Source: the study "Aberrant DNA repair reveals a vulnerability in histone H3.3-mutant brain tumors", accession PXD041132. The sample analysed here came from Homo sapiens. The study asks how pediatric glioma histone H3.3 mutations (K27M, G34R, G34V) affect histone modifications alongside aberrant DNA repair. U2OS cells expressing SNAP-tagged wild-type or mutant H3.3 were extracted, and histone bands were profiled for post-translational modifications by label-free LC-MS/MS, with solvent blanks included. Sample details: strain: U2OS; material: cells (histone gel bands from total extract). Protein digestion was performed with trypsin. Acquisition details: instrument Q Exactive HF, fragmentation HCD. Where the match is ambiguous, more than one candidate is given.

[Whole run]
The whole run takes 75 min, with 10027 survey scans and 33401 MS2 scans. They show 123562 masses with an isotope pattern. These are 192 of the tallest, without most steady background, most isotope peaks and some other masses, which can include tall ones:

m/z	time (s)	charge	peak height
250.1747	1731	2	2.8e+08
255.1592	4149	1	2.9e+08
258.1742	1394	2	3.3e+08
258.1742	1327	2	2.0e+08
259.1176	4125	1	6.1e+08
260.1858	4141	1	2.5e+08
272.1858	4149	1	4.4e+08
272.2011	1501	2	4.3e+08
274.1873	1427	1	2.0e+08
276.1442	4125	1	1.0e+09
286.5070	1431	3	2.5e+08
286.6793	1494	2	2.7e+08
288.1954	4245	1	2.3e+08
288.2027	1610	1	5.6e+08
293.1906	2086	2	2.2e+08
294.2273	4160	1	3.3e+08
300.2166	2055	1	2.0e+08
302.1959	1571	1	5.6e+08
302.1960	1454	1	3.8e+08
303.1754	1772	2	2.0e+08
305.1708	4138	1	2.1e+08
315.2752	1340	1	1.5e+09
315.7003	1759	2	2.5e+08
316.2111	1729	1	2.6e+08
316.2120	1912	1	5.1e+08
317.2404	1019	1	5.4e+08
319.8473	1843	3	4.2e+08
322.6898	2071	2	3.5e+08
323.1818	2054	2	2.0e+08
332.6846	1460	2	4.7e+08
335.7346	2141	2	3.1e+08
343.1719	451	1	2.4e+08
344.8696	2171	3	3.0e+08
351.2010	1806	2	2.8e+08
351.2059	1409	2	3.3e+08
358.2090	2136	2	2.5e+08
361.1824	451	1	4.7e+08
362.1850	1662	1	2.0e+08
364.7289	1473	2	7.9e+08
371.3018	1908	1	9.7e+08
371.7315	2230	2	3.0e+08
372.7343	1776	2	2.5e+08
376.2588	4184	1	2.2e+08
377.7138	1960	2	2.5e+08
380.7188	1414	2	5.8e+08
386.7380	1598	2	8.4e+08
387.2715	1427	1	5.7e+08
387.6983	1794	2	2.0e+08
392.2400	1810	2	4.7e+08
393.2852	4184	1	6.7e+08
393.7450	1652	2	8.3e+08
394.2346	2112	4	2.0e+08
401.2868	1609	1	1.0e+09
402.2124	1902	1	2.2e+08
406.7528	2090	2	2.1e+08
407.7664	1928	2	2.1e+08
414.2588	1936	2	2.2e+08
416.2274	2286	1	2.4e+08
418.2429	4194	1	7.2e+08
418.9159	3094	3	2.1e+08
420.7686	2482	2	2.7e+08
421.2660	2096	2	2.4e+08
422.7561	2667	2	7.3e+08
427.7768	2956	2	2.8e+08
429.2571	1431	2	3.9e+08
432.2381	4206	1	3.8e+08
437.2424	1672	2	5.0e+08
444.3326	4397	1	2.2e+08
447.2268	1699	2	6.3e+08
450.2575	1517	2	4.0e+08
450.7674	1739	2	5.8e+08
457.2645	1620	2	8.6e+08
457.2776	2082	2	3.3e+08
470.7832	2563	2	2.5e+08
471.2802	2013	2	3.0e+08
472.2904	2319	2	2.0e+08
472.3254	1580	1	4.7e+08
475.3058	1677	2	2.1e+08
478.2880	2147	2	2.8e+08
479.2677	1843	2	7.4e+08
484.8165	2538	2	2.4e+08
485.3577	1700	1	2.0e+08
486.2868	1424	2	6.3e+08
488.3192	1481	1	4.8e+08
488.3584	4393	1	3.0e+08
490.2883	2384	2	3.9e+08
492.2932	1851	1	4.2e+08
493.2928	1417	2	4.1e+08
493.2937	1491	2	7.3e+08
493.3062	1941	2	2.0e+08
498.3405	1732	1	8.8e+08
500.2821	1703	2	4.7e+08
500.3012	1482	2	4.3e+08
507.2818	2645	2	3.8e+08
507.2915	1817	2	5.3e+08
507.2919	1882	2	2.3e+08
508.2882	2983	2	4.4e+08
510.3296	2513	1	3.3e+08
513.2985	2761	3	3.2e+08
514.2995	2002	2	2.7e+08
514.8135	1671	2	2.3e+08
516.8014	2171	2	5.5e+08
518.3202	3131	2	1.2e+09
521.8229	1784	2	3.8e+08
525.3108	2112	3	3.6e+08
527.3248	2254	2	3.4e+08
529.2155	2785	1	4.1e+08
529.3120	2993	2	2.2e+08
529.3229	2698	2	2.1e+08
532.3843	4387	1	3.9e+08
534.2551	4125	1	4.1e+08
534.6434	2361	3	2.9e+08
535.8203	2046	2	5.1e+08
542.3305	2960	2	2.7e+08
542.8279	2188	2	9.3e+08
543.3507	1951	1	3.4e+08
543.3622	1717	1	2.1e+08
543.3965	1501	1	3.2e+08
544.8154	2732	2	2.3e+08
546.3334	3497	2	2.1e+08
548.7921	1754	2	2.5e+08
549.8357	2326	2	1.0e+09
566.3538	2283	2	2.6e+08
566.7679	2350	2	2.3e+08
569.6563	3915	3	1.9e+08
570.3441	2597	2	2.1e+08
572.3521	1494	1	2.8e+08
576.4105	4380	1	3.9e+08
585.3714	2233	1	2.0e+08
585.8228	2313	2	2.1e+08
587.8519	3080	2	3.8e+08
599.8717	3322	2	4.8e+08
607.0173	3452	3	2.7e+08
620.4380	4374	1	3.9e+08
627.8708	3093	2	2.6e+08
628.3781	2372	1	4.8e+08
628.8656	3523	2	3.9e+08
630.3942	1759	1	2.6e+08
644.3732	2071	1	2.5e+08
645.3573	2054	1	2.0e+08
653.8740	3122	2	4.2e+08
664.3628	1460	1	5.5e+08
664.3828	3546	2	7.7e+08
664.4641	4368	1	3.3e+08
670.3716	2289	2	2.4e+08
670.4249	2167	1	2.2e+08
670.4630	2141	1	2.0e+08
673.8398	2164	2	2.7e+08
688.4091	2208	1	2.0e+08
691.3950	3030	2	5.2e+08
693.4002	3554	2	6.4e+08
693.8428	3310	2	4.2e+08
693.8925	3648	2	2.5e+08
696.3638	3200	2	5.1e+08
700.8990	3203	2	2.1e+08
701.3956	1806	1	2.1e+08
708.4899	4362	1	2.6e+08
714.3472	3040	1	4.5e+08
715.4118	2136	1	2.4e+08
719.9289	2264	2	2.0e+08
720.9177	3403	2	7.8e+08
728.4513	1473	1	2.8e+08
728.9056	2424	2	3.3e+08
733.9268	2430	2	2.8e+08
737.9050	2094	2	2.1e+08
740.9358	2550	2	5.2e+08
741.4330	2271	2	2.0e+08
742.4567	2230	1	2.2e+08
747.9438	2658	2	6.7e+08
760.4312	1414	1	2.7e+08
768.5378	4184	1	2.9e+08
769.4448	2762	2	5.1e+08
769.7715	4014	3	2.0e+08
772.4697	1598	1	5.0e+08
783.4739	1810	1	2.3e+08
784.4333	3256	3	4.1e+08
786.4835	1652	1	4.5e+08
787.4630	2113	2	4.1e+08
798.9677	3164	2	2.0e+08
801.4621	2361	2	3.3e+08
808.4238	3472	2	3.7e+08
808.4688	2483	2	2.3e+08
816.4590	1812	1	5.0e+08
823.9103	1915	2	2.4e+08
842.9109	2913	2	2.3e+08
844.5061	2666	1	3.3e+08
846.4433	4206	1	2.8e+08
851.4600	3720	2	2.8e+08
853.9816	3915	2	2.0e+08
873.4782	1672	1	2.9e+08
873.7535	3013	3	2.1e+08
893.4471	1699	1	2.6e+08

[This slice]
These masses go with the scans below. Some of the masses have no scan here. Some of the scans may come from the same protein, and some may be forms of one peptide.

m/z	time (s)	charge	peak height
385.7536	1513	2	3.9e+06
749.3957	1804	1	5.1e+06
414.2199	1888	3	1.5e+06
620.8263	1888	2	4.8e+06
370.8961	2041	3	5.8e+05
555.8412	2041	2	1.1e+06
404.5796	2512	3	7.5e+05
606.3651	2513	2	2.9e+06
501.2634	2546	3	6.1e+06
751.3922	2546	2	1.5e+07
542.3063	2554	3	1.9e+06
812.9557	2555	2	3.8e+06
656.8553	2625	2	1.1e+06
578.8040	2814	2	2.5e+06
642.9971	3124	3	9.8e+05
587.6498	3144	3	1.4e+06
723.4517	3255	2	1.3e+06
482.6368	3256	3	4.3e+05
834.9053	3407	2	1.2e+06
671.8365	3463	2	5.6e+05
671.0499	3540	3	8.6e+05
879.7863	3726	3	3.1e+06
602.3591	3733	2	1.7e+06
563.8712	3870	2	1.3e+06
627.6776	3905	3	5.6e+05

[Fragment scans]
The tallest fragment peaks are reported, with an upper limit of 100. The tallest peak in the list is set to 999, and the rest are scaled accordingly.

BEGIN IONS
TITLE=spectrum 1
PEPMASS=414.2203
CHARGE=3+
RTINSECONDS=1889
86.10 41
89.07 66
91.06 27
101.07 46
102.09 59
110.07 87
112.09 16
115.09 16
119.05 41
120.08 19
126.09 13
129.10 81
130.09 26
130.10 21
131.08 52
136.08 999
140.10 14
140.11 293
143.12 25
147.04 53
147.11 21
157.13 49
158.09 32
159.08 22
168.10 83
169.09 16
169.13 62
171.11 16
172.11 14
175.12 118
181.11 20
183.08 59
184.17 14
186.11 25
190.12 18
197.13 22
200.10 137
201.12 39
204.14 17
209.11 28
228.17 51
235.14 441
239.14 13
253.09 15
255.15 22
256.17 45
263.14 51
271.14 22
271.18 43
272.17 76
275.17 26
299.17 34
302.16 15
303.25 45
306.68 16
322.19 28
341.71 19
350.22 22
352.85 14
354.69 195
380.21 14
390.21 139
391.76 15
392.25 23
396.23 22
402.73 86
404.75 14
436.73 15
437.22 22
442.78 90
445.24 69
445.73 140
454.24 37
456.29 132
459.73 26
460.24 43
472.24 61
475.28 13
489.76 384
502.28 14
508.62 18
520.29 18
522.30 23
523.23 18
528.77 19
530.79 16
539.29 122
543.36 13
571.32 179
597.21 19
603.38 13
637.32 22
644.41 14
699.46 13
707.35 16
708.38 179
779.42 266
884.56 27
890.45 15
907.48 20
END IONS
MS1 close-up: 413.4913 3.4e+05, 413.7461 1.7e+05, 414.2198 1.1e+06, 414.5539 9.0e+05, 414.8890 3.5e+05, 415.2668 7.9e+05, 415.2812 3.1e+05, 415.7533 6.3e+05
Matches:
1) YVAQAHDK[Propionyl]PR 0.90
From: Heat shock protein 75 kDa, mitochondrial (TRAP1, Q12931)
Marked peaks: 101.07 [immonium Q]; 110.07 [immonium H]; 112.09 [immonium R-NH3]; 136.08 [immonium Y]; 143.12 [int. VA-CO]; 158.09 [y1-NH3]; 171.11 [int. VA]; 172.11 [int. AQ-CO]; 175.12 [y1]; 181.11 [int. AH-CO]; 200.10 [int. AQ]; 209.11 [int. AH]; 235.14 [a2]; 253.09 [int. HD]; 255.15 [y2-NH3]; 263.14 [b2]; 271.14 [int. AQA]; 272.17 [y2]; 299.17 [int. VAQ]; 354.69 [y5++]; 390.21 [y6++]; 445.24 [y7-H2O++]; 445.73 [y7-NH3++]; 454.24 [y7++]; 456.29 [y3]; 489.76 [y8++]; 530.79 [y9-NH3++]; 539.29 [y9++]; 571.32 [y4]; 708.38 [y5]; 779.42 [y6]; 890.45 [y7-NH3]; 907.48 [y7]

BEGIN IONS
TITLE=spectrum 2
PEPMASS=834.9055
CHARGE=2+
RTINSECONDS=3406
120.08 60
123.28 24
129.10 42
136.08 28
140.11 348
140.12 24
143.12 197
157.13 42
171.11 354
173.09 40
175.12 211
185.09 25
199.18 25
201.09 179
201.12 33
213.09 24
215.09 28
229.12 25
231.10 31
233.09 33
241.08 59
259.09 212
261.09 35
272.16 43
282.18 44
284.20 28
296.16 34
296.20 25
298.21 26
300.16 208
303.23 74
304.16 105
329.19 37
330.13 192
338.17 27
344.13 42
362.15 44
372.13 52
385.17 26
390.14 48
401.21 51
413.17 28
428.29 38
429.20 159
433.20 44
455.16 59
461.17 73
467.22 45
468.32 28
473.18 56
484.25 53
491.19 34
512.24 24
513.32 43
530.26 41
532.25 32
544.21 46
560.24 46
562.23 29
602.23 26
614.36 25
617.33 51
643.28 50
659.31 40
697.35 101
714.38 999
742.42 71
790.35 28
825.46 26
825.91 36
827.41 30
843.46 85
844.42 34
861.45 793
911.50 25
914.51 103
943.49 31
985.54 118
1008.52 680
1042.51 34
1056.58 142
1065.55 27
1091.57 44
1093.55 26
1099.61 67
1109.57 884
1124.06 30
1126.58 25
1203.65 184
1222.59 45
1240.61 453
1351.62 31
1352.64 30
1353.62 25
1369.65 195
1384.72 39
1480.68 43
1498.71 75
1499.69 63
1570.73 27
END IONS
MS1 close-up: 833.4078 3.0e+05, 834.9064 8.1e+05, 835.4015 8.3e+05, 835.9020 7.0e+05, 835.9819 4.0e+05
Matches:
1) VAEEMTFFPK[Propionyl]EER 0.90
From: Torsin-1A (TOR1A, O14656)
Marked peaks: 120.08 [immonium F]; 143.12 [a2]; 171.11 [b2]; 173.09 [int. AE-CO]; 175.12 [y1]; 201.09 [int. AE]; 215.09 [int. MT-H2O]; 231.10 [int. EE-CO]; 233.09 [int. MT]; 241.08 [int. EE-H2O]; 259.09 [int. EE]; 261.09 [int. EM]; 272.16 [a3]; 282.18 [int. PK[Propionyl]]; 300.16 [b3]; 304.16 [y2]; 330.13 [int. AEE]; 372.13 [int. EEM-H2O]; 390.14 [int. EEM]; 401.21 [a4]; 429.20 [b4]; 433.20 [y3]; 461.17 [int. AEEM]; 532.25 [a5]; 560.24 [b5]; 617.33 [y4]; 643.28 [b6-H2O]; 697.35 [y5-NH3]; 714.38 [y5]; 790.35 [b7-H2O]; 844.42 [y6-NH3]; 861.45 [y6]; 1008.52 [y7]; 1109.57 [y8]; 1222.59 [y9-H2O]; 1240.61 [y9]; 1369.65 [y10]; 1480.68 [y11-H2O]

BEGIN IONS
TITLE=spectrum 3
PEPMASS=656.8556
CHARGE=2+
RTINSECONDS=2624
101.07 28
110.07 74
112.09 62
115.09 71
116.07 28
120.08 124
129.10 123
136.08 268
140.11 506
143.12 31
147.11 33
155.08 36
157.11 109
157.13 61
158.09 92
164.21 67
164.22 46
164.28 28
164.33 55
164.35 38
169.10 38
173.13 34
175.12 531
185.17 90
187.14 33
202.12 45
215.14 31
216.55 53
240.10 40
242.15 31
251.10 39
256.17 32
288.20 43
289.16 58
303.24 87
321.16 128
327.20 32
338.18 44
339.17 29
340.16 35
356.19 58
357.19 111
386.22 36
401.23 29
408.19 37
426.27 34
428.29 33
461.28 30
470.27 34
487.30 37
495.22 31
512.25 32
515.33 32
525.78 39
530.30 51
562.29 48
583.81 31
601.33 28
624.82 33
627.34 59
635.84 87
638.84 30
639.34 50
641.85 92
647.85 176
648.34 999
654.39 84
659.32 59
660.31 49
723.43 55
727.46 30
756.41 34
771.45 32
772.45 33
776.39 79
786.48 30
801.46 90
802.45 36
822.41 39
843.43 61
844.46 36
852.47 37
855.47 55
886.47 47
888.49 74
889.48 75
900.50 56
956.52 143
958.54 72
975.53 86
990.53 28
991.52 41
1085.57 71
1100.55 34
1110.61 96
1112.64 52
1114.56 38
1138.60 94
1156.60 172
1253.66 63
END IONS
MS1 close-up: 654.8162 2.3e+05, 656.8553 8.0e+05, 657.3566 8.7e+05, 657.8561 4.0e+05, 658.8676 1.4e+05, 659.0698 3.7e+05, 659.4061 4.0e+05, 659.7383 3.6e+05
Matches:
1) RAEIK[Propionyl]FSSYR 0.90
From: Prostaglandin E synthase 2 (PTGES2, Q9H7Z7)
Marked peaks: 112.09 [immonium R-NH3]; 120.08 [immonium F]; 136.08 [immonium Y]; 157.11 [y1-H2O]; 158.09 [y1-NH3]; 175.12 [y1]; 251.10 [int. SY]; 321.16 [y2-NH3]; 338.18 [y2]; 340.16 [b3-NH3]; 357.19 [b3]; 401.23 [b6++]; 408.19 [y3-NH3]; 470.27 [b4]; 495.22 [y4-NH3]; 512.25 [y4]; 647.85 [precursor-H2O++]; 648.34 [precursor-NH3++]; 654.39 [b5]; 659.32 [y5]; 801.46 [b6]; 843.43 [y6]; 888.49 [b7]; 956.52 [y7]; 975.53 [b8]; 1085.57 [y8]; 1138.60 [b9]; 1156.60 [y9]

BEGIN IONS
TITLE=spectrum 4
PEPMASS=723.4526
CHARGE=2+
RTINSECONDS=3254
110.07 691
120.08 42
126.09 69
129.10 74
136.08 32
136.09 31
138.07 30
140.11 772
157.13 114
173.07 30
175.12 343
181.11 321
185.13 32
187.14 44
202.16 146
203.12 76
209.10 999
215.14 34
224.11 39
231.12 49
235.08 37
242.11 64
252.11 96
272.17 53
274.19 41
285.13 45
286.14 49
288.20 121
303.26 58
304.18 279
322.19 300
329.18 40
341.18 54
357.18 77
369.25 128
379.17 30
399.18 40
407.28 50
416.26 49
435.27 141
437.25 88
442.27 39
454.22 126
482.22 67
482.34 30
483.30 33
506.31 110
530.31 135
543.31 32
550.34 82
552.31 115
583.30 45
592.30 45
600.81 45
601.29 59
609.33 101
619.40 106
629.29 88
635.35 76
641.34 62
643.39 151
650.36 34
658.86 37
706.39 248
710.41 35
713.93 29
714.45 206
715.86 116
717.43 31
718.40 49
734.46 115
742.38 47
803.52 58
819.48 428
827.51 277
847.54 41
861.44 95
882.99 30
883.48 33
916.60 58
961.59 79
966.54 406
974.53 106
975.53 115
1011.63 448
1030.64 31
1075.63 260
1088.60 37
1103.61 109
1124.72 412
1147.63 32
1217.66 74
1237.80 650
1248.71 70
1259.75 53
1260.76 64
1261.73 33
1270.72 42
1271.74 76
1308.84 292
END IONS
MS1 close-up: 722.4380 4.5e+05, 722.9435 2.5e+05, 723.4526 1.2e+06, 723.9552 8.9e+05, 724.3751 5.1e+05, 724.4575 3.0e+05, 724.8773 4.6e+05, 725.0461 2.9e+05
Matches:
1) HALIK[Propionyl]K[Propionyl]LNQLR 0.90
From: Heat shock protein 75 kDa, mitochondrial (TRAP1, Q12931)
Marked peaks: 110.07 [immonium H]; 157.13 [int. AL-CO]; 175.12 [y1]; 181.11 [a2]; 185.13 [int. AL]; 209.10 [b2]; 288.20 [y2]; 304.18 [b3-H2O]; 322.19 [b3]; 369.25 [int. K[Propionyl]K[Propionyl]]; 407.28 [a4]; 416.26 [y3]; 435.27 [b4]; 482.34 [int. IK[Propionyl]K[Propionyl]]; 530.31 [y4]; 619.40 [b5]; 643.39 [y5]; 714.45 [precursor-H2O++]; 803.52 [b6]; 827.51 [y6]; 916.60 [b7]; 1011.63 [y7]; 1030.64 [b8]; 1124.72 [y8]; 1237.80 [y9]; 1308.84 [y10]

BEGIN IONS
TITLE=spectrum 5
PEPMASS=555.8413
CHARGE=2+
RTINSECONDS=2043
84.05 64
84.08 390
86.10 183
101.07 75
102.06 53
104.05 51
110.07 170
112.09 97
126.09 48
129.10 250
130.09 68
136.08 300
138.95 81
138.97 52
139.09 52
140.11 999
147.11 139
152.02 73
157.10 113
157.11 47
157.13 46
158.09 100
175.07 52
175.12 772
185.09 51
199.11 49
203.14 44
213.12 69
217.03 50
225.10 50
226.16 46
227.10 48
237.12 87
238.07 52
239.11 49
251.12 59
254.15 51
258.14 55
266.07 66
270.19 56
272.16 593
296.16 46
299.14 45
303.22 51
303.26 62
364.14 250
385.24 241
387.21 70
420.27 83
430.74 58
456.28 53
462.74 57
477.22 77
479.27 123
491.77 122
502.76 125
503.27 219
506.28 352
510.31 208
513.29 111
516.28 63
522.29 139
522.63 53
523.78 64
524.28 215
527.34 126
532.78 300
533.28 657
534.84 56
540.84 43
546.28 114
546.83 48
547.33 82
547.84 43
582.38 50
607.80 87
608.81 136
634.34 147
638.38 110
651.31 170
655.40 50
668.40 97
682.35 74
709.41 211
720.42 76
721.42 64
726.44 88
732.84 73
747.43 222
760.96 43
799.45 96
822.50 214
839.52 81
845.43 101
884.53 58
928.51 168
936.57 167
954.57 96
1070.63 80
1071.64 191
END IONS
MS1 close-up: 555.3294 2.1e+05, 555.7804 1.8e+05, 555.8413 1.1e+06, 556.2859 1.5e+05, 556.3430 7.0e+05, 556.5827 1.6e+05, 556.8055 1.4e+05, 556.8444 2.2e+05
Matches:
1) SK[Propionyl]LAQPVRR 0.90
From: SLAIN motif-containing protein 2 (SLAIN2, Q9P270)
Marked peaks: 84.05 [immonium Q-NH3]; 86.10 [immonium L/I]; 101.07 [immonium Q]; 112.09 [immonium R-NH3]; 157.11 [y1-H2O]; 158.09 [y1-NH3]; 175.12 [y1]; 254.15 [b2-H2O]; 272.16 [b2]; 385.24 [b3]; 420.27 [y7++]; 456.28 [b4]; 510.31 [y4-NH3]; 527.34 [y4]; 546.83 [precursor-H2O++]; 547.33 [precursor-NH3++]; 638.38 [y5-NH3]; 655.40 [y5]; 709.41 [y6-NH3]; 726.44 [y6]; 822.50 [y7-NH3]; 839.52 [y7]; 936.57 [b8]

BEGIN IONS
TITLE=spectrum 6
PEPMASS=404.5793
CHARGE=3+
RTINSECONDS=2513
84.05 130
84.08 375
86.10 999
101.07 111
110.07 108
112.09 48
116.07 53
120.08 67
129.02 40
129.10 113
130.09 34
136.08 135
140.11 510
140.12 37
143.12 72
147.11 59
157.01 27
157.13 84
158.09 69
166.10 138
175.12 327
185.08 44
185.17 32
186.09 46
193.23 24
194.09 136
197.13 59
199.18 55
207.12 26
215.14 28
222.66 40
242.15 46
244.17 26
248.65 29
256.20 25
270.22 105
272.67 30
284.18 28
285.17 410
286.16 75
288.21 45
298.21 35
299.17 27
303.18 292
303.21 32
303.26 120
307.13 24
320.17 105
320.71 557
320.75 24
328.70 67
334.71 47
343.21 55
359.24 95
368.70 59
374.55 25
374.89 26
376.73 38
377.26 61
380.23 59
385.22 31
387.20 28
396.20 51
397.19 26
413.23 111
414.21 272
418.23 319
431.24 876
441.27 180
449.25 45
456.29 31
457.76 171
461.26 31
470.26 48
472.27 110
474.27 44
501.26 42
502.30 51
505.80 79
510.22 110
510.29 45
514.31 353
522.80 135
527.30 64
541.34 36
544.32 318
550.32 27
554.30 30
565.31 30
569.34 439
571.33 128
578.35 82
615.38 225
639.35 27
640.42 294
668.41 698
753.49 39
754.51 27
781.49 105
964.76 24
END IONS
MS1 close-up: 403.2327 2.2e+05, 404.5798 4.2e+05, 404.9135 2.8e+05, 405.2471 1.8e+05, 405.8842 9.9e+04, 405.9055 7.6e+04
Matches:
1) K[Propionyl]LRDVLQQR 0.90
From: Heat shock protein 75 kDa, mitochondrial (TRAP1, Q12931)
Marked peaks: 84.05 [immonium Q-NH3]; 86.10 [immonium L/I]; 101.07 [immonium Q]; 112.09 [immonium R-NH3]; 157.13 [a1]; 158.09 [y1-NH3]; 175.12 [y1]; 242.15 [int. LQ]; 270.22 [a2]; 272.67 [y4++]; 285.17 [b4++]; 298.21 [b2]; 303.18 [y2]; 334.71 [b5++]; 385.22 [int. LRD]; 413.23 [y3-H2O]; 414.21 [y3-NH3]; 431.24 [y3]; 449.25 [y7-NH3++]; 457.76 [y7++]; 505.80 [y8-NH3++]; 514.31 [y8++]; 527.30 [y4-NH3]; 544.32 [y4]; 569.34 [b4]; 640.42 [a5]; 668.41 [b5]; 781.49 [b6]

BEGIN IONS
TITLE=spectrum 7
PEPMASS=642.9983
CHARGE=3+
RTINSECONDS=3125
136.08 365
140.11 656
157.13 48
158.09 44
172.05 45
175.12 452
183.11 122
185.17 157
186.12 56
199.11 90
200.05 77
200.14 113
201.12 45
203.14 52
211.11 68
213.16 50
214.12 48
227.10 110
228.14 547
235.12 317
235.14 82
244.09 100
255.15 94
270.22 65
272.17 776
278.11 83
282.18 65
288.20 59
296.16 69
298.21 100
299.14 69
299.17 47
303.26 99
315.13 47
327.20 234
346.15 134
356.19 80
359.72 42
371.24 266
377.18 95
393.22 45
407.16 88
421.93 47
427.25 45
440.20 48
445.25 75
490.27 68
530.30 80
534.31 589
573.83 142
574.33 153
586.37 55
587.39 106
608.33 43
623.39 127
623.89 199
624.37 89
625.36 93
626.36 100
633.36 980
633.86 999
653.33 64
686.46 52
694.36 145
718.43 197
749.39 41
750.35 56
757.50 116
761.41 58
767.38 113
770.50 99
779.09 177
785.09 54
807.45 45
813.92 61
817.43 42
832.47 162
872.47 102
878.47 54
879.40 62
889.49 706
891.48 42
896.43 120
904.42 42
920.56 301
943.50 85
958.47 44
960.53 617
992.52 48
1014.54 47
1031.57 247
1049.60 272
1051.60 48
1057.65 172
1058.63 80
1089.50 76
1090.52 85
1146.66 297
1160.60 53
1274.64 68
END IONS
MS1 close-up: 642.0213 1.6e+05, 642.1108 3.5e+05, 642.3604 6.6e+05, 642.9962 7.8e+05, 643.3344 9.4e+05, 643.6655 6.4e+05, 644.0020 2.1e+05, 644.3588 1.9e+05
Matches:
1) INVYYNEAAGNK[Propionyl]YVPR 0.90
From: Tubulin beta-2A chain (TUBB2A, Q13885)
Marked peaks: 136.08 [immonium Y]; 158.09 [y1-NH3]; 175.12 [y1]; 186.12 [y3++]; 200.14 [a2]; 211.11 [b2-NH3]; 214.12 [int. NV]; 228.14 [b2]; 244.09 [int. NE]; 255.15 [y2-NH3]; 272.17 [y2]; 278.11 [int. YN]; 299.17 [int. NK[Propionyl]]; 315.13 [int. NEA]; 327.20 [b3]; 356.19 [int. GNK[Propionyl]]; 359.72 [y5++]; 371.24 [y3]; 377.18 [int. NVY]; 407.16 [int. YNE]; 445.25 [y7++]; 490.27 [b4]; 534.31 [y4]; 653.33 [b5]; 718.43 [y5]; 750.35 [b6-NH3]; 767.38 [b6]; 832.47 [y6]; 872.47 [y7-NH3]; 879.40 [b7-NH3]; 889.49 [y7]; 896.43 [b7]; 943.50 [y8-NH3]; 960.53 [y8]; 1014.54 [y9-NH3]; 1031.57 [y9]; 1160.60 [y10]; 1274.64 [y11]

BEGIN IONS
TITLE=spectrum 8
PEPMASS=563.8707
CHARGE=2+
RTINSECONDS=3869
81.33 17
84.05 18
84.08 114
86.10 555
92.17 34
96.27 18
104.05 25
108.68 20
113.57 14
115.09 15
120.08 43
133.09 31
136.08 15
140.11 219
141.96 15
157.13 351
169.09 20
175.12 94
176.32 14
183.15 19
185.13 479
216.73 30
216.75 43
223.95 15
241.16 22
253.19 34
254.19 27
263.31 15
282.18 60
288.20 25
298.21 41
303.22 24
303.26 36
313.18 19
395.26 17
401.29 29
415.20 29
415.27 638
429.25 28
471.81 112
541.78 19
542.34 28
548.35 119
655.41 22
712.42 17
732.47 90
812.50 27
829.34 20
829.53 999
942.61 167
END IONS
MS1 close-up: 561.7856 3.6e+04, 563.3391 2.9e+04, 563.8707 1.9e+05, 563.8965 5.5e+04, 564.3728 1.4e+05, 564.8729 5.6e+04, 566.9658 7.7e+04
Matches:
1) ALLPK[Propionyl]FLLR 0.90
From: Vacuolar protein sorting-associated protein 26C (VPS26C, O14972)
Marked peaks: 86.10 [immonium L/I]; 120.08 [immonium F]; 157.13 [a2]; 175.12 [y1]; 185.13 [b2]; 254.19 [int. PK[Propionyl]-CO]; 282.18 [int. PK[Propionyl]]; 288.20 [y2]; 298.21 [b3]; 395.26 [b4]; 401.29 [y3]; 415.27 [y6++]; 429.25 [int. PK[Propionyl]F]; 471.81 [y7++]; 548.35 [y4]; 655.41 [int. PK[Propionyl]FLL]; 732.47 [y5]; 812.50 [y6-NH3]; 829.53 [y6]; 942.61 [y7]

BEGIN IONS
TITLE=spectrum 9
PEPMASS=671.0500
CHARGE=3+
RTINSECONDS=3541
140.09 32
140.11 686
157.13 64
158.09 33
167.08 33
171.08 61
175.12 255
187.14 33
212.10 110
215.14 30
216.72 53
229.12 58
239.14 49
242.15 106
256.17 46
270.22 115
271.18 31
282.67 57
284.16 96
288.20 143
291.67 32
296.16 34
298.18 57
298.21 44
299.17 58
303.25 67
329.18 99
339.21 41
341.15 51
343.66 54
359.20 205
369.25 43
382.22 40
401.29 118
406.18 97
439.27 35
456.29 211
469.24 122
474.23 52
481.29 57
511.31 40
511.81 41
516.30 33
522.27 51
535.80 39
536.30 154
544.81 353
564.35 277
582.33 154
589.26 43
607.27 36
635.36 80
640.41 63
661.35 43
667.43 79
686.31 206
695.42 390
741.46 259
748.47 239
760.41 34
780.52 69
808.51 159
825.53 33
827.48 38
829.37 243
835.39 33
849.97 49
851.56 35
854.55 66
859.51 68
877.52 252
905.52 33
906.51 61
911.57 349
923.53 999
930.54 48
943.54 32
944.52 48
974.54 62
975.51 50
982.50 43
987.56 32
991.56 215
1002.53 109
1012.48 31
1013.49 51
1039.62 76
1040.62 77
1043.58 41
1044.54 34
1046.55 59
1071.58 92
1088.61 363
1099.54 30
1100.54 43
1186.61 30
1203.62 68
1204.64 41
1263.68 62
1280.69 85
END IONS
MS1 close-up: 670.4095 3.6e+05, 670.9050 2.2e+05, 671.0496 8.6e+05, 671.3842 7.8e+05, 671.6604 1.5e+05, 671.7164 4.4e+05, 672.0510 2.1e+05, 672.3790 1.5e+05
Matches:
1) RPQVTLLDPNEK[Propionyl]YLLR 0.90
From: NADH-cytochrome b5 reductase 1 (CYB5R1, Q9UHQ9)
Marked peaks: 158.09 [y1-NH3]; 175.12 [y1]; 187.14 [int. TL-CO]; 212.10 [int. PN]; 215.14 [int. TL]; 229.12 [int. LD]; 271.18 [y2-NH3]; 282.67 [b5-H2O++]; 288.20 [y2]; 291.67 [b5++]; 329.18 [int. QVT]; 339.21 [b6-H2O++]; 341.15 [int. PNE]; 382.22 [b3]; 401.29 [y3]; 439.27 [y6++]; 481.29 [b4]; 535.80 [y8-H2O++]; 536.30 [y8-NH3++]; 544.81 [y8++]; 564.35 [y4]; 582.33 [b5]; 667.43 [a6]; 695.42 [b6]; 748.47 [y5]; 808.51 [b7]; 859.51 [y6-H2O]; 877.52 [y6]; 905.52 [b8-H2O]; 906.51 [b8-NH3]; 923.53 [b8]; 974.54 [y7-NH3]; 991.56 [y7]; 1071.58 [y8-NH3]; 1088.61 [y8]; 1186.61 [y9-NH3]; 1203.62 [y9]; 1263.68 [b11]

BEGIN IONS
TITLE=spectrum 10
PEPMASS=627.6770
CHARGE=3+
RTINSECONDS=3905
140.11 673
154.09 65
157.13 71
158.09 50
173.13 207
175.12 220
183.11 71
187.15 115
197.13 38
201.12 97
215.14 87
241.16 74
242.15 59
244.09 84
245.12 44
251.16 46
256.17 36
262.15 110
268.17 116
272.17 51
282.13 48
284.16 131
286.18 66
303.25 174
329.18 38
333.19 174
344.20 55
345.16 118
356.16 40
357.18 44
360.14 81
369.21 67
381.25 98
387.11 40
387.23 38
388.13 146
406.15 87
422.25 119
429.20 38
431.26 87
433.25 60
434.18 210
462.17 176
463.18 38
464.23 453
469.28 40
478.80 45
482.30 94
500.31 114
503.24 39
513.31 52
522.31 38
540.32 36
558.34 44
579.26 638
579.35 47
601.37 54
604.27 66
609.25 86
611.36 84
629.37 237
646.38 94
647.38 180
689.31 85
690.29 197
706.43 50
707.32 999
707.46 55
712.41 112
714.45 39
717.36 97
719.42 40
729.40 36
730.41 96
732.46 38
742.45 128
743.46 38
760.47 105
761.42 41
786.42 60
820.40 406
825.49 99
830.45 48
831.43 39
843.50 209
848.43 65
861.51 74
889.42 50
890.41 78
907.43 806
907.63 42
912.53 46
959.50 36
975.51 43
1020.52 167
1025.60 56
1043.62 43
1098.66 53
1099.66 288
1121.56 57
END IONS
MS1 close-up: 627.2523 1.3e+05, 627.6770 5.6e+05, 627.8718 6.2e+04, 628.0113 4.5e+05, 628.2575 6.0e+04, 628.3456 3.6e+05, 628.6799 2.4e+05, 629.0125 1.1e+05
Matches:
1) LTK[Propionyl]TFLTLSLQDMASR 0.90
From: COP9 signalosome complex subunit 3 (COPS3, Q9UNS2)
Marked peaks: 158.09 [y1-NH3]; 173.13 [int. LS-CO]; 175.12 [y1]; 183.11 [int. LS-H2O]; 187.15 [a2]; 197.13 [b2-H2O]; 201.12 [int. LS]; 215.14 [b2]; 242.15 [int. LQ]; 244.09 [int. QD]; 245.12 [y2-NH3]; 262.15 [y2]; 268.17 [int. TK[Propionyl]-H2O]; 286.18 [int. TK[Propionyl]]; 329.18 [int. SLQ]; 333.19 [y3]; 345.16 [y6-H2O++]; 357.18 [int. LQD]; 381.25 [b3-H2O]; 422.25 [b7-H2O++]; 431.26 [b7++]; 433.25 [int. K[Propionyl]TF]; 464.23 [y4]; 478.80 [b8-H2O++]; 482.30 [b4-H2O]; 500.31 [b4]; 522.31 [b9-H2O++]; 579.26 [y5]; 579.35 [b10-NH3++]; 629.37 [b5-H2O]; 647.38 [b5]; 689.31 [y6-H2O]; 690.29 [y6-NH3]; 707.32 [y6]; 732.46 [a6]; 742.45 [b6-H2O]; 760.47 [b6]; 820.40 [y7]; 843.50 [b7-H2O]; 861.51 [b7]; 889.42 [y8-H2O]; 890.41 [y8-NH3]; 907.43 [y8]; 1020.52 [y9]; 1043.62 [b9-H2O]; 1121.56 [y10]

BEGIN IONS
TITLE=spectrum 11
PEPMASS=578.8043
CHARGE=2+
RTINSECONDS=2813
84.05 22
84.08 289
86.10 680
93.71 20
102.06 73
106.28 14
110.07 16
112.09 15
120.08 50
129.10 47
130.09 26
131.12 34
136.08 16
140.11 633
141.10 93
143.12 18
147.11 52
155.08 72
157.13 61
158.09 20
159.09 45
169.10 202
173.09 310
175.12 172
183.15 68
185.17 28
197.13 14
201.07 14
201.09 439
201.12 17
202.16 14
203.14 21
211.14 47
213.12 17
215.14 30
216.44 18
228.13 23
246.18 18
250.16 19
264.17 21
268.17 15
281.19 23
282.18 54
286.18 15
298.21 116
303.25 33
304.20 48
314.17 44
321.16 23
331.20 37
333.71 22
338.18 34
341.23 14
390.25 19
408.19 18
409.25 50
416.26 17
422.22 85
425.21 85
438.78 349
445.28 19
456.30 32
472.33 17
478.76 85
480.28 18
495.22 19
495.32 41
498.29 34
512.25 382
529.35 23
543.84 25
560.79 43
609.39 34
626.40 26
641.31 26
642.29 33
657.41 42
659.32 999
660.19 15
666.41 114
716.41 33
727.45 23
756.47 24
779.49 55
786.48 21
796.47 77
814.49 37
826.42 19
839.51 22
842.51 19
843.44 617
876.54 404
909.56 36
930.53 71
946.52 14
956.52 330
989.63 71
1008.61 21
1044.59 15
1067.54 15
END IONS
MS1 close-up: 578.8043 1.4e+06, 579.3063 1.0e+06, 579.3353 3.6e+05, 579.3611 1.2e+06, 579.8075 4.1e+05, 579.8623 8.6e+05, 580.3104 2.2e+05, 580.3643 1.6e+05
Compared with scan 3, this peptide measures about 156.10 Da lighter. Recurring here: that scan's y1, y2, y4, y5, y6 and y7. Shifted by that mass: that scan's b3 to 201.09 (b2 here), b4 to 314.17 (b3 here), b5 to 498.29 (b4 here).
Matches:
1) AEIK[Propionyl]FSSYR 0.90
From: Prostaglandin E synthase 2 (PTGES2, Q9H7Z7)
Marked peaks: 84.05 [immonium E-H2O]; 86.10 [immonium L/I]; 102.06 [immonium E]; 112.09 [immonium R-NH3]; 120.08 [immonium F]; 136.08 [immonium Y]; 158.09 [y1-NH3]; 173.09 [a2]; 175.12 [y1]; 201.09 [b2]; 286.18 [a3]; 298.21 [int. IK[Propionyl]]; 314.17 [b3]; 321.16 [y2-NH3]; 338.18 [y2]; 408.19 [y3-NH3]; 422.22 [y6++]; 425.21 [y3]; 445.28 [int. IK[Propionyl]F]; 478.76 [y7++]; 480.28 [b4-H2O]; 495.22 [y4-NH3]; 498.29 [b4]; 512.25 [y4]; 641.31 [y5-H2O]; 642.29 [y5-NH3]; 659.32 [y5]; 843.44 [y6]; 956.52 [y7]

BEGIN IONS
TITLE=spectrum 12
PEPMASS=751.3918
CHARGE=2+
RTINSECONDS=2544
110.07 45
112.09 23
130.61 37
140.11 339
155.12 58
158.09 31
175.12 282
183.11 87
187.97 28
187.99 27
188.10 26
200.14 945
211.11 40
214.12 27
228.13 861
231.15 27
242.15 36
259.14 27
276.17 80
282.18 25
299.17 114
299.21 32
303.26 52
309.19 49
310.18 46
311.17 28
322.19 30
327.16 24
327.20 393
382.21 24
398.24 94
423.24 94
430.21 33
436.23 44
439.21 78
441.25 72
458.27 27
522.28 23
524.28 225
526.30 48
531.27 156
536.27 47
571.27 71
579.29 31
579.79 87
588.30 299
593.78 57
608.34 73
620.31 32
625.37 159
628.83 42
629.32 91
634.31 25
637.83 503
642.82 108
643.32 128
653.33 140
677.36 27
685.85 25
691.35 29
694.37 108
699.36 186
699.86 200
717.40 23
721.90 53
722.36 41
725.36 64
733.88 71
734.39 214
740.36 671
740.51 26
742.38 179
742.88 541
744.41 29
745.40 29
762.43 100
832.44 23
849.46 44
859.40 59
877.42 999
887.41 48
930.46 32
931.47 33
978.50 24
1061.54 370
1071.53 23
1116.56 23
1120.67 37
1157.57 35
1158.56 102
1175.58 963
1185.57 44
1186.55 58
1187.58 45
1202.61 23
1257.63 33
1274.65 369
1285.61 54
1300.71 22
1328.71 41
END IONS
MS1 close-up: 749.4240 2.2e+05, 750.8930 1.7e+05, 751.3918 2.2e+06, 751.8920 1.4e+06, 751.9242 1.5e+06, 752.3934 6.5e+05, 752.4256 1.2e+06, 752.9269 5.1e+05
Matches:
1) NLVNK[Propionyl]HSETFTR 0.90
From: COP9 signalosome complex subunit 3 (COPS3, Q9UNS2)
Marked peaks: 110.07 [immonium H]; 112.09 [immonium R-NH3]; 158.09 [y1-NH3]; 175.12 [y1]; 200.14 [a2]; 211.11 [b2-NH3]; 214.12 [int. VN]; 228.13 [b2]; 259.14 [y2-NH3]; 276.17 [y2]; 299.17 [int. NK[Propionyl]]; 299.21 [a3]; 309.19 [b3-H2O]; 310.18 [b3-NH3]; 322.19 [int. K[Propionyl]H]; 327.20 [b3]; 398.24 [int. VNK[Propionyl]]; 423.24 [y3]; 430.21 [y7-H2O++]; 436.23 [int. NK[Propionyl]H]; 439.21 [y7++]; 441.25 [b4]; 524.28 [y4]; 531.27 [y8++]; 579.29 [y9-H2O++]; 579.79 [y9-NH3++]; 588.30 [y9++]; 608.34 [b5-NH3]; 625.37 [b5]; 628.83 [y10-H2O++]; 629.32 [y10-NH3++]; 637.83 [y10++]; 653.33 [y5]; 694.37 [y11++]; 740.36 [y6]; 742.38 [precursor-H2O++]; 742.88 [precursor-NH3++]; 744.41 [b6-H2O]; 745.40 [b6-NH3]; 762.43 [b6]; 832.44 [b7-NH3]; 849.46 [b7]; 859.40 [y7-H2O]; 877.42 [y7]; 978.50 [b8]; 1061.54 [y8]; 1157.57 [y9-H2O]; 1158.56 [y9-NH3]; 1175.58 [y9]; 1257.63 [y10-NH3]; 1274.65 [y10]

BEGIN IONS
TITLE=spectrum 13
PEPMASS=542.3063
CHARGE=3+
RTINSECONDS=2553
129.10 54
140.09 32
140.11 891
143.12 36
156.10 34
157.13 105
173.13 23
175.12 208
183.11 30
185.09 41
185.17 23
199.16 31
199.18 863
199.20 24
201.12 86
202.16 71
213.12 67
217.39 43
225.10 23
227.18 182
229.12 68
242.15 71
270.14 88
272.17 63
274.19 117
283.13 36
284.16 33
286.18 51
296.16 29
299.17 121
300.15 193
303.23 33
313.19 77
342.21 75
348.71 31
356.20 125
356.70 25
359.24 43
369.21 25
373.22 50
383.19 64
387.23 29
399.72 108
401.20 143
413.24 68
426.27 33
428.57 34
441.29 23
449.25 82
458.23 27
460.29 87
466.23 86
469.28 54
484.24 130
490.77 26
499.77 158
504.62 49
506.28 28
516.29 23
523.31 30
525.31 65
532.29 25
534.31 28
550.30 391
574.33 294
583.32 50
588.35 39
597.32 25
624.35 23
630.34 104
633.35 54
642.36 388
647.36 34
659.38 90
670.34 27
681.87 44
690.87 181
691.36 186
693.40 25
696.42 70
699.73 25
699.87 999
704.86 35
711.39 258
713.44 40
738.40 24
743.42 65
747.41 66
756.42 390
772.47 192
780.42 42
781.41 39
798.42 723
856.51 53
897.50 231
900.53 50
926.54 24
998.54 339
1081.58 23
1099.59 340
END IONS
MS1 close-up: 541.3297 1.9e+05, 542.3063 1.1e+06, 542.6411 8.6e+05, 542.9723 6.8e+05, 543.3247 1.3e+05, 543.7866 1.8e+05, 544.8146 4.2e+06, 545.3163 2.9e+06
Matches:
1) LLDK[Propionyl]TTVSHNTK[Propionyl]R 0.90
From: NADH-cytochrome b5 reductase 1 (CYB5R1, Q9UHQ9)
Marked peaks: 173.13 [int. TV-CO]; 175.12 [y1]; 183.11 [int. TV-H2O]; 199.18 [a2]; 201.12 [int. TV]; 225.10 [int. SH]; 227.18 [b2]; 229.12 [int. LD]; 286.18 [int. K[Propionyl]T]; 356.20 [y5++]; 359.24 [y2]; 383.19 [int. DK[Propionyl]T-H2O]; 399.72 [y6++]; 401.20 [int. DK[Propionyl]T]; 413.24 [int. LDK[Propionyl]]; 428.57 [y10+++]; 449.25 [y7++]; 460.29 [y3]; 490.77 [y8-H2O++]; 499.77 [y8++]; 504.62 [y12+++]; 550.30 [y9++]; 574.33 [y4]; 583.32 [b10++]; 633.35 [y10-H2O++]; 642.36 [y10++]; 690.87 [y11-H2O++]; 691.36 [y11-NH3++]; 699.87 [y11++]; 711.39 [y5]; 747.41 [y12-H2O++]; 756.42 [y12++]; 780.42 [y6-H2O]; 781.41 [y6-NH3]; 798.42 [y6]; 897.50 [y7]; 998.54 [y8]; 1081.58 [y9-H2O]; 1099.59 [y9]

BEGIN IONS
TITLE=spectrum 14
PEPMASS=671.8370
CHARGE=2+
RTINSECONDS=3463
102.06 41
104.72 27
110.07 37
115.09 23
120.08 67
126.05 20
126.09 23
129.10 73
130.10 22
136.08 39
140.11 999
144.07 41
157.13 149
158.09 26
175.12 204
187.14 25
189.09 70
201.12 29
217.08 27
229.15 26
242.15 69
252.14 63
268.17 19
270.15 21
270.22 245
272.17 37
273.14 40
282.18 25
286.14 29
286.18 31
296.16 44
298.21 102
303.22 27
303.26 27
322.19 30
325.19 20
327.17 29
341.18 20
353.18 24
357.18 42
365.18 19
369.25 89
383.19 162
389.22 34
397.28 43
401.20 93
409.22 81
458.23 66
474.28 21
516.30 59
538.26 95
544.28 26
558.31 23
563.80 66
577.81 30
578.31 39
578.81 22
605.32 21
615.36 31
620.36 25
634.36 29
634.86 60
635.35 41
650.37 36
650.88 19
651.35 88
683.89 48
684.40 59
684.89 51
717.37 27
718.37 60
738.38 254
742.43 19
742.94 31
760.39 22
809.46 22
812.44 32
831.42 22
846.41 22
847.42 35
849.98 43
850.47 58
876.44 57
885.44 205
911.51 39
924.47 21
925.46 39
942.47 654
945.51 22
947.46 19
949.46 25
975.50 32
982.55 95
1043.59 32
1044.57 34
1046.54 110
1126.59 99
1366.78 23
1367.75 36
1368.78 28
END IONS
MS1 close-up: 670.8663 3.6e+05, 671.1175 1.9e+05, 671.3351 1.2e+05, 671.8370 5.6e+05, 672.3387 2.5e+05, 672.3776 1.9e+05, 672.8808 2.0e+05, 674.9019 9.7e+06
Matches:
1) DTK[Propionyl]GFSLESFR 0.90
From: Kinetochore-associated protein DSN1 homolog (DSN1, Q9H410)
Marked peaks: 102.06 [immonium E]; 120.08 [immonium F]; 158.09 [y1-NH3]; 175.12 [y1]; 189.09 [a2]; 217.08 [b2]; 322.19 [y2]; 383.19 [b3-H2O]; 389.22 [int. K[Propionyl]GF]; 401.20 [b3]; 409.22 [y3]; 458.23 [b4]; 538.26 [y4]; 563.80 [y9++]; 605.32 [y10-H2O++]; 651.35 [y5]; 738.38 [y6]; 885.44 [y7]; 924.47 [y8-H2O]; 925.46 [y8-NH3]; 942.47 [y8]; 1126.59 [y9]

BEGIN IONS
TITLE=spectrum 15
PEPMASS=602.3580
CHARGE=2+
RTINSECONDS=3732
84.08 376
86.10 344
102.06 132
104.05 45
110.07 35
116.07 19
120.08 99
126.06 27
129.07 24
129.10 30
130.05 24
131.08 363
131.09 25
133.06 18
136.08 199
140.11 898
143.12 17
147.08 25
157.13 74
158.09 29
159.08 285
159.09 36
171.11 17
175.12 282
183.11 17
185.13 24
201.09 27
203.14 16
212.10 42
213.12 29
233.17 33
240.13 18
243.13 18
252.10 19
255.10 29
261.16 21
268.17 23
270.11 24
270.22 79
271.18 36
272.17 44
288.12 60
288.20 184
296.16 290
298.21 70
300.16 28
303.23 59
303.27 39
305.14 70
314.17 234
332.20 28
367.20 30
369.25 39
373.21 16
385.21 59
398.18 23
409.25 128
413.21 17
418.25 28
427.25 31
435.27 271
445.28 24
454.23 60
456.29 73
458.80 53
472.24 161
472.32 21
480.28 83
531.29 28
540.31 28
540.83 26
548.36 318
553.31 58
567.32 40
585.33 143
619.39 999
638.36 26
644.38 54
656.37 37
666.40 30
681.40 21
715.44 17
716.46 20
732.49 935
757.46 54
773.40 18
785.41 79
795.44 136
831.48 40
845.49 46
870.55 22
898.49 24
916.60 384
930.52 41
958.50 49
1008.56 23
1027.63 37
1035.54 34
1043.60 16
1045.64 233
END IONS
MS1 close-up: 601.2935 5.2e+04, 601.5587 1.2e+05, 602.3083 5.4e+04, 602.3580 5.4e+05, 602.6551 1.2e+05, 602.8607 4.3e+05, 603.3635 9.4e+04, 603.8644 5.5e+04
Matches:
1) SAEK[Propionyl]LALFLR 0.90
From: Zinc finger CCHC domain-containing protein 3 (ZCCHC3, Q9NUD5)
Marked peaks: 86.10 [immonium L/I]; 102.06 [immonium E]; 120.08 [immonium F]; 131.08 [a2]; 157.13 [int. LA-CO]; 158.09 [y1-NH3]; 159.08 [b2]; 175.12 [y1]; 185.13 [int. LA]; 201.09 [int. AE]; 233.17 [int. LF-CO]; 261.16 [int. LF]; 270.11 [b3-H2O]; 270.22 [int. K[Propionyl]L-CO]; 271.18 [y2-NH3]; 288.12 [b3]; 288.20 [y2]; 296.16 [int. EK[Propionyl]-H2O]; 298.21 [int. K[Propionyl]L]; 314.17 [int. EK[Propionyl]]; 332.20 [int. ALF]; 367.20 [int. AEK[Propionyl]-H2O]; 369.25 [int. K[Propionyl]LA]; 385.21 [int. AEK[Propionyl]]; 409.25 [int. EK[Propionyl]L-H2O]; 418.25 [y3-NH3]; 427.25 [int. EK[Propionyl]L]; 435.27 [y3]; 445.28 [int. LALF]; 454.23 [b4-H2O]; 458.80 [y7++]; 472.24 [b4]; 548.36 [y4]; 567.32 [b5-H2O]; 585.33 [b5]; 619.39 [y5]; 638.36 [b6-H2O]; 656.37 [b6]; 732.49 [y6]; 916.60 [y7]; 1027.63 [y8-H2O]; 1045.64 [y8]

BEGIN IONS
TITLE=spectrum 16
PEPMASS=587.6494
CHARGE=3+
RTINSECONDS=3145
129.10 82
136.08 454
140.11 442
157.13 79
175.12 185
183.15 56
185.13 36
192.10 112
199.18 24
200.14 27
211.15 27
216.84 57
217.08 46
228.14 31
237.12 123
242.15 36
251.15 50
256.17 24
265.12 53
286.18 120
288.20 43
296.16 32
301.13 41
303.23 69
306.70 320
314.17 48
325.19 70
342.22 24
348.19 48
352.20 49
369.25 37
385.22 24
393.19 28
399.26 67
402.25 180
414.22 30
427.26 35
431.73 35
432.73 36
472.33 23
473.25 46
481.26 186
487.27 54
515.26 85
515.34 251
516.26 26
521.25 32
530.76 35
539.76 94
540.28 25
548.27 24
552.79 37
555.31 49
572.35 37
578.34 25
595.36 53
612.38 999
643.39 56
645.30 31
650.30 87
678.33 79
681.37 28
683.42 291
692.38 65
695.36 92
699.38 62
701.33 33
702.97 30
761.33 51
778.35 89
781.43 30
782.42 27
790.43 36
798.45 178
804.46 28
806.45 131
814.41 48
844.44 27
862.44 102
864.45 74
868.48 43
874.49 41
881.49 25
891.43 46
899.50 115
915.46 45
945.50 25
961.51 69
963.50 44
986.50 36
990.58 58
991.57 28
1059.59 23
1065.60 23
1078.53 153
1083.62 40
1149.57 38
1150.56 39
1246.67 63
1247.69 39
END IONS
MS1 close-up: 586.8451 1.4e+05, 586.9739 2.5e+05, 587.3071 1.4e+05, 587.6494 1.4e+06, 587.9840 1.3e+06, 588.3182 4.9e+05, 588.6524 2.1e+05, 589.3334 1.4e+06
Matches:
1) YTLHYK[Propionyl]TDAPLNIR 0.90
From: Heat shock protein 75 kDa, mitochondrial (TRAP1, Q12931)
Marked peaks: 136.08 [immonium Y]; 175.12 [y1]; 183.15 [int. PL-CO]; 200.14 [int. LN-CO]; 211.15 [int. PL]; 217.08 [int. TD]; 228.14 [int. LN]; 237.12 [a2]; 251.15 [int. LH]; 265.12 [b2]; 286.18 [int. K[Propionyl]T]; 288.20 [y2]; 301.13 [int. HY]; 306.70 [y5++]; 325.19 [int. PLN]; 342.22 [y6++]; 348.19 [int. YK[Propionyl]]; 352.20 [int. TLH]; 385.22 [y3-NH3]; 402.25 [y3]; 414.22 [int. LHY]; 431.73 [b6++]; 473.25 [b7-H2O++]; 487.27 [a4]; 515.26 [b4]; 515.34 [y4]; 530.76 [b8-H2O++]; 539.76 [b8++]; 595.36 [y5-NH3]; 612.38 [y5]; 678.33 [b5]; 683.42 [y6]; 692.38 [y11++]; 781.43 [y7-NH3]; 790.43 [y13-H2O++]; 798.45 [y7]; 844.44 [b6-H2O]; 862.44 [b6]; 881.49 [y8-H2O]; 899.50 [y8]; 945.50 [b7-H2O]; 963.50 [b7]; 1065.60 [y9-H2O]; 1078.53 [b8]; 1083.62 [y9]; 1149.57 [b9]; 1246.67 [y10]

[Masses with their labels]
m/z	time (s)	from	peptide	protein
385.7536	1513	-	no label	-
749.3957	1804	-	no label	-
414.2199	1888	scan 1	YVAQAHDK[Propionyl]PR	TRAP1
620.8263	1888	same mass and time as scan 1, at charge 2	YVAQAHDK[Propionyl]PR	TRAP1
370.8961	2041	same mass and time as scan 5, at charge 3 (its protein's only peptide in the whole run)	SK[Propionyl]LAQPVRR	SLAIN2 (rests on one peptide)
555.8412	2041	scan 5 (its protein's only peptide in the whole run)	SK[Propionyl]LAQPVRR	SLAIN2 (rests on one peptide)
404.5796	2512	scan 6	K[Propionyl]LRDVLQQR	TRAP1
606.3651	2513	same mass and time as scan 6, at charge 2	K[Propionyl]LRDVLQQR	TRAP1
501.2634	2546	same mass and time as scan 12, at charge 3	NLVNK[Propionyl]HSETFTR	COPS3
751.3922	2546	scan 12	NLVNK[Propionyl]HSETFTR	COPS3
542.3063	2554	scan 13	LLDK[Propionyl]TTVSHNTK[Propionyl]R	CYB5R1
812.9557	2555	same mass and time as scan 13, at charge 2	LLDK[Propionyl]TTVSHNTK[Propionyl]R	CYB5R1
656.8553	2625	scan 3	RAEIK[Propionyl]FSSYR	PTGES2
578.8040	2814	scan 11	AEIK[Propionyl]FSSYR	PTGES2
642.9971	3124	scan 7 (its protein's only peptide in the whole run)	INVYYNEAAGNK[Propionyl]YVPR	TUBB2A (rests on one peptide)
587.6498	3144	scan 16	YTLHYK[Propionyl]TDAPLNIR	TRAP1
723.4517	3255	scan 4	HALIK[Propionyl]K[Propionyl]LNQLR	TRAP1
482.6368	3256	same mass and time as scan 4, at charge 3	HALIK[Propionyl]K[Propionyl]LNQLR	TRAP1
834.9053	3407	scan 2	VAEEMTFFPK[Propionyl]EER	TOR1A
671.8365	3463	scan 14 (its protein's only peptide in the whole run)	DTK[Propionyl]GFSLESFR	DSN1 (rests on one peptide)
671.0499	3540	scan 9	RPQVTLLDPNEK[Propionyl]YLLR	CYB5R1
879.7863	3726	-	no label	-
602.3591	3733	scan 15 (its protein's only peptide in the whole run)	SAEK[Propionyl]LALFLR	ZCCHC3 (rests on one peptide)
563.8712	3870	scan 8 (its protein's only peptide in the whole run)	ALLPK[Propionyl]FLLR	VPS26C (rests on one peptide)
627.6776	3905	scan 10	LTK[Propionyl]TFLTLSLQDMASR	COPS3

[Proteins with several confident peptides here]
- Scans 1, 4, 6 and 16: 4 peptides of Heat shock protein 75 kDa, mitochondrial (TRAP1, Q12931). These scans cover residues 317-340, 413-421 and 648-658 of its 704 residues.
- Scans 3 and 11: 2 peptides of Prostaglandin E synthase 2 (PTGES2, Q9H7Z7). These scans cover residues 137-146 of its 377 residues.
- Scans 9 and 13: 2 peptides of NADH-cytochrome b5 reductase 1 (CYB5R1, Q9UHQ9). These scans cover residues 35-63 of its 305 residues.
- Scans 10 and 12: 2 peptides of COP9 signalosome complex subunit 3 (COPS3, Q9UNS2). These scans cover residues 277-288 and 310-325 of its 423 residues.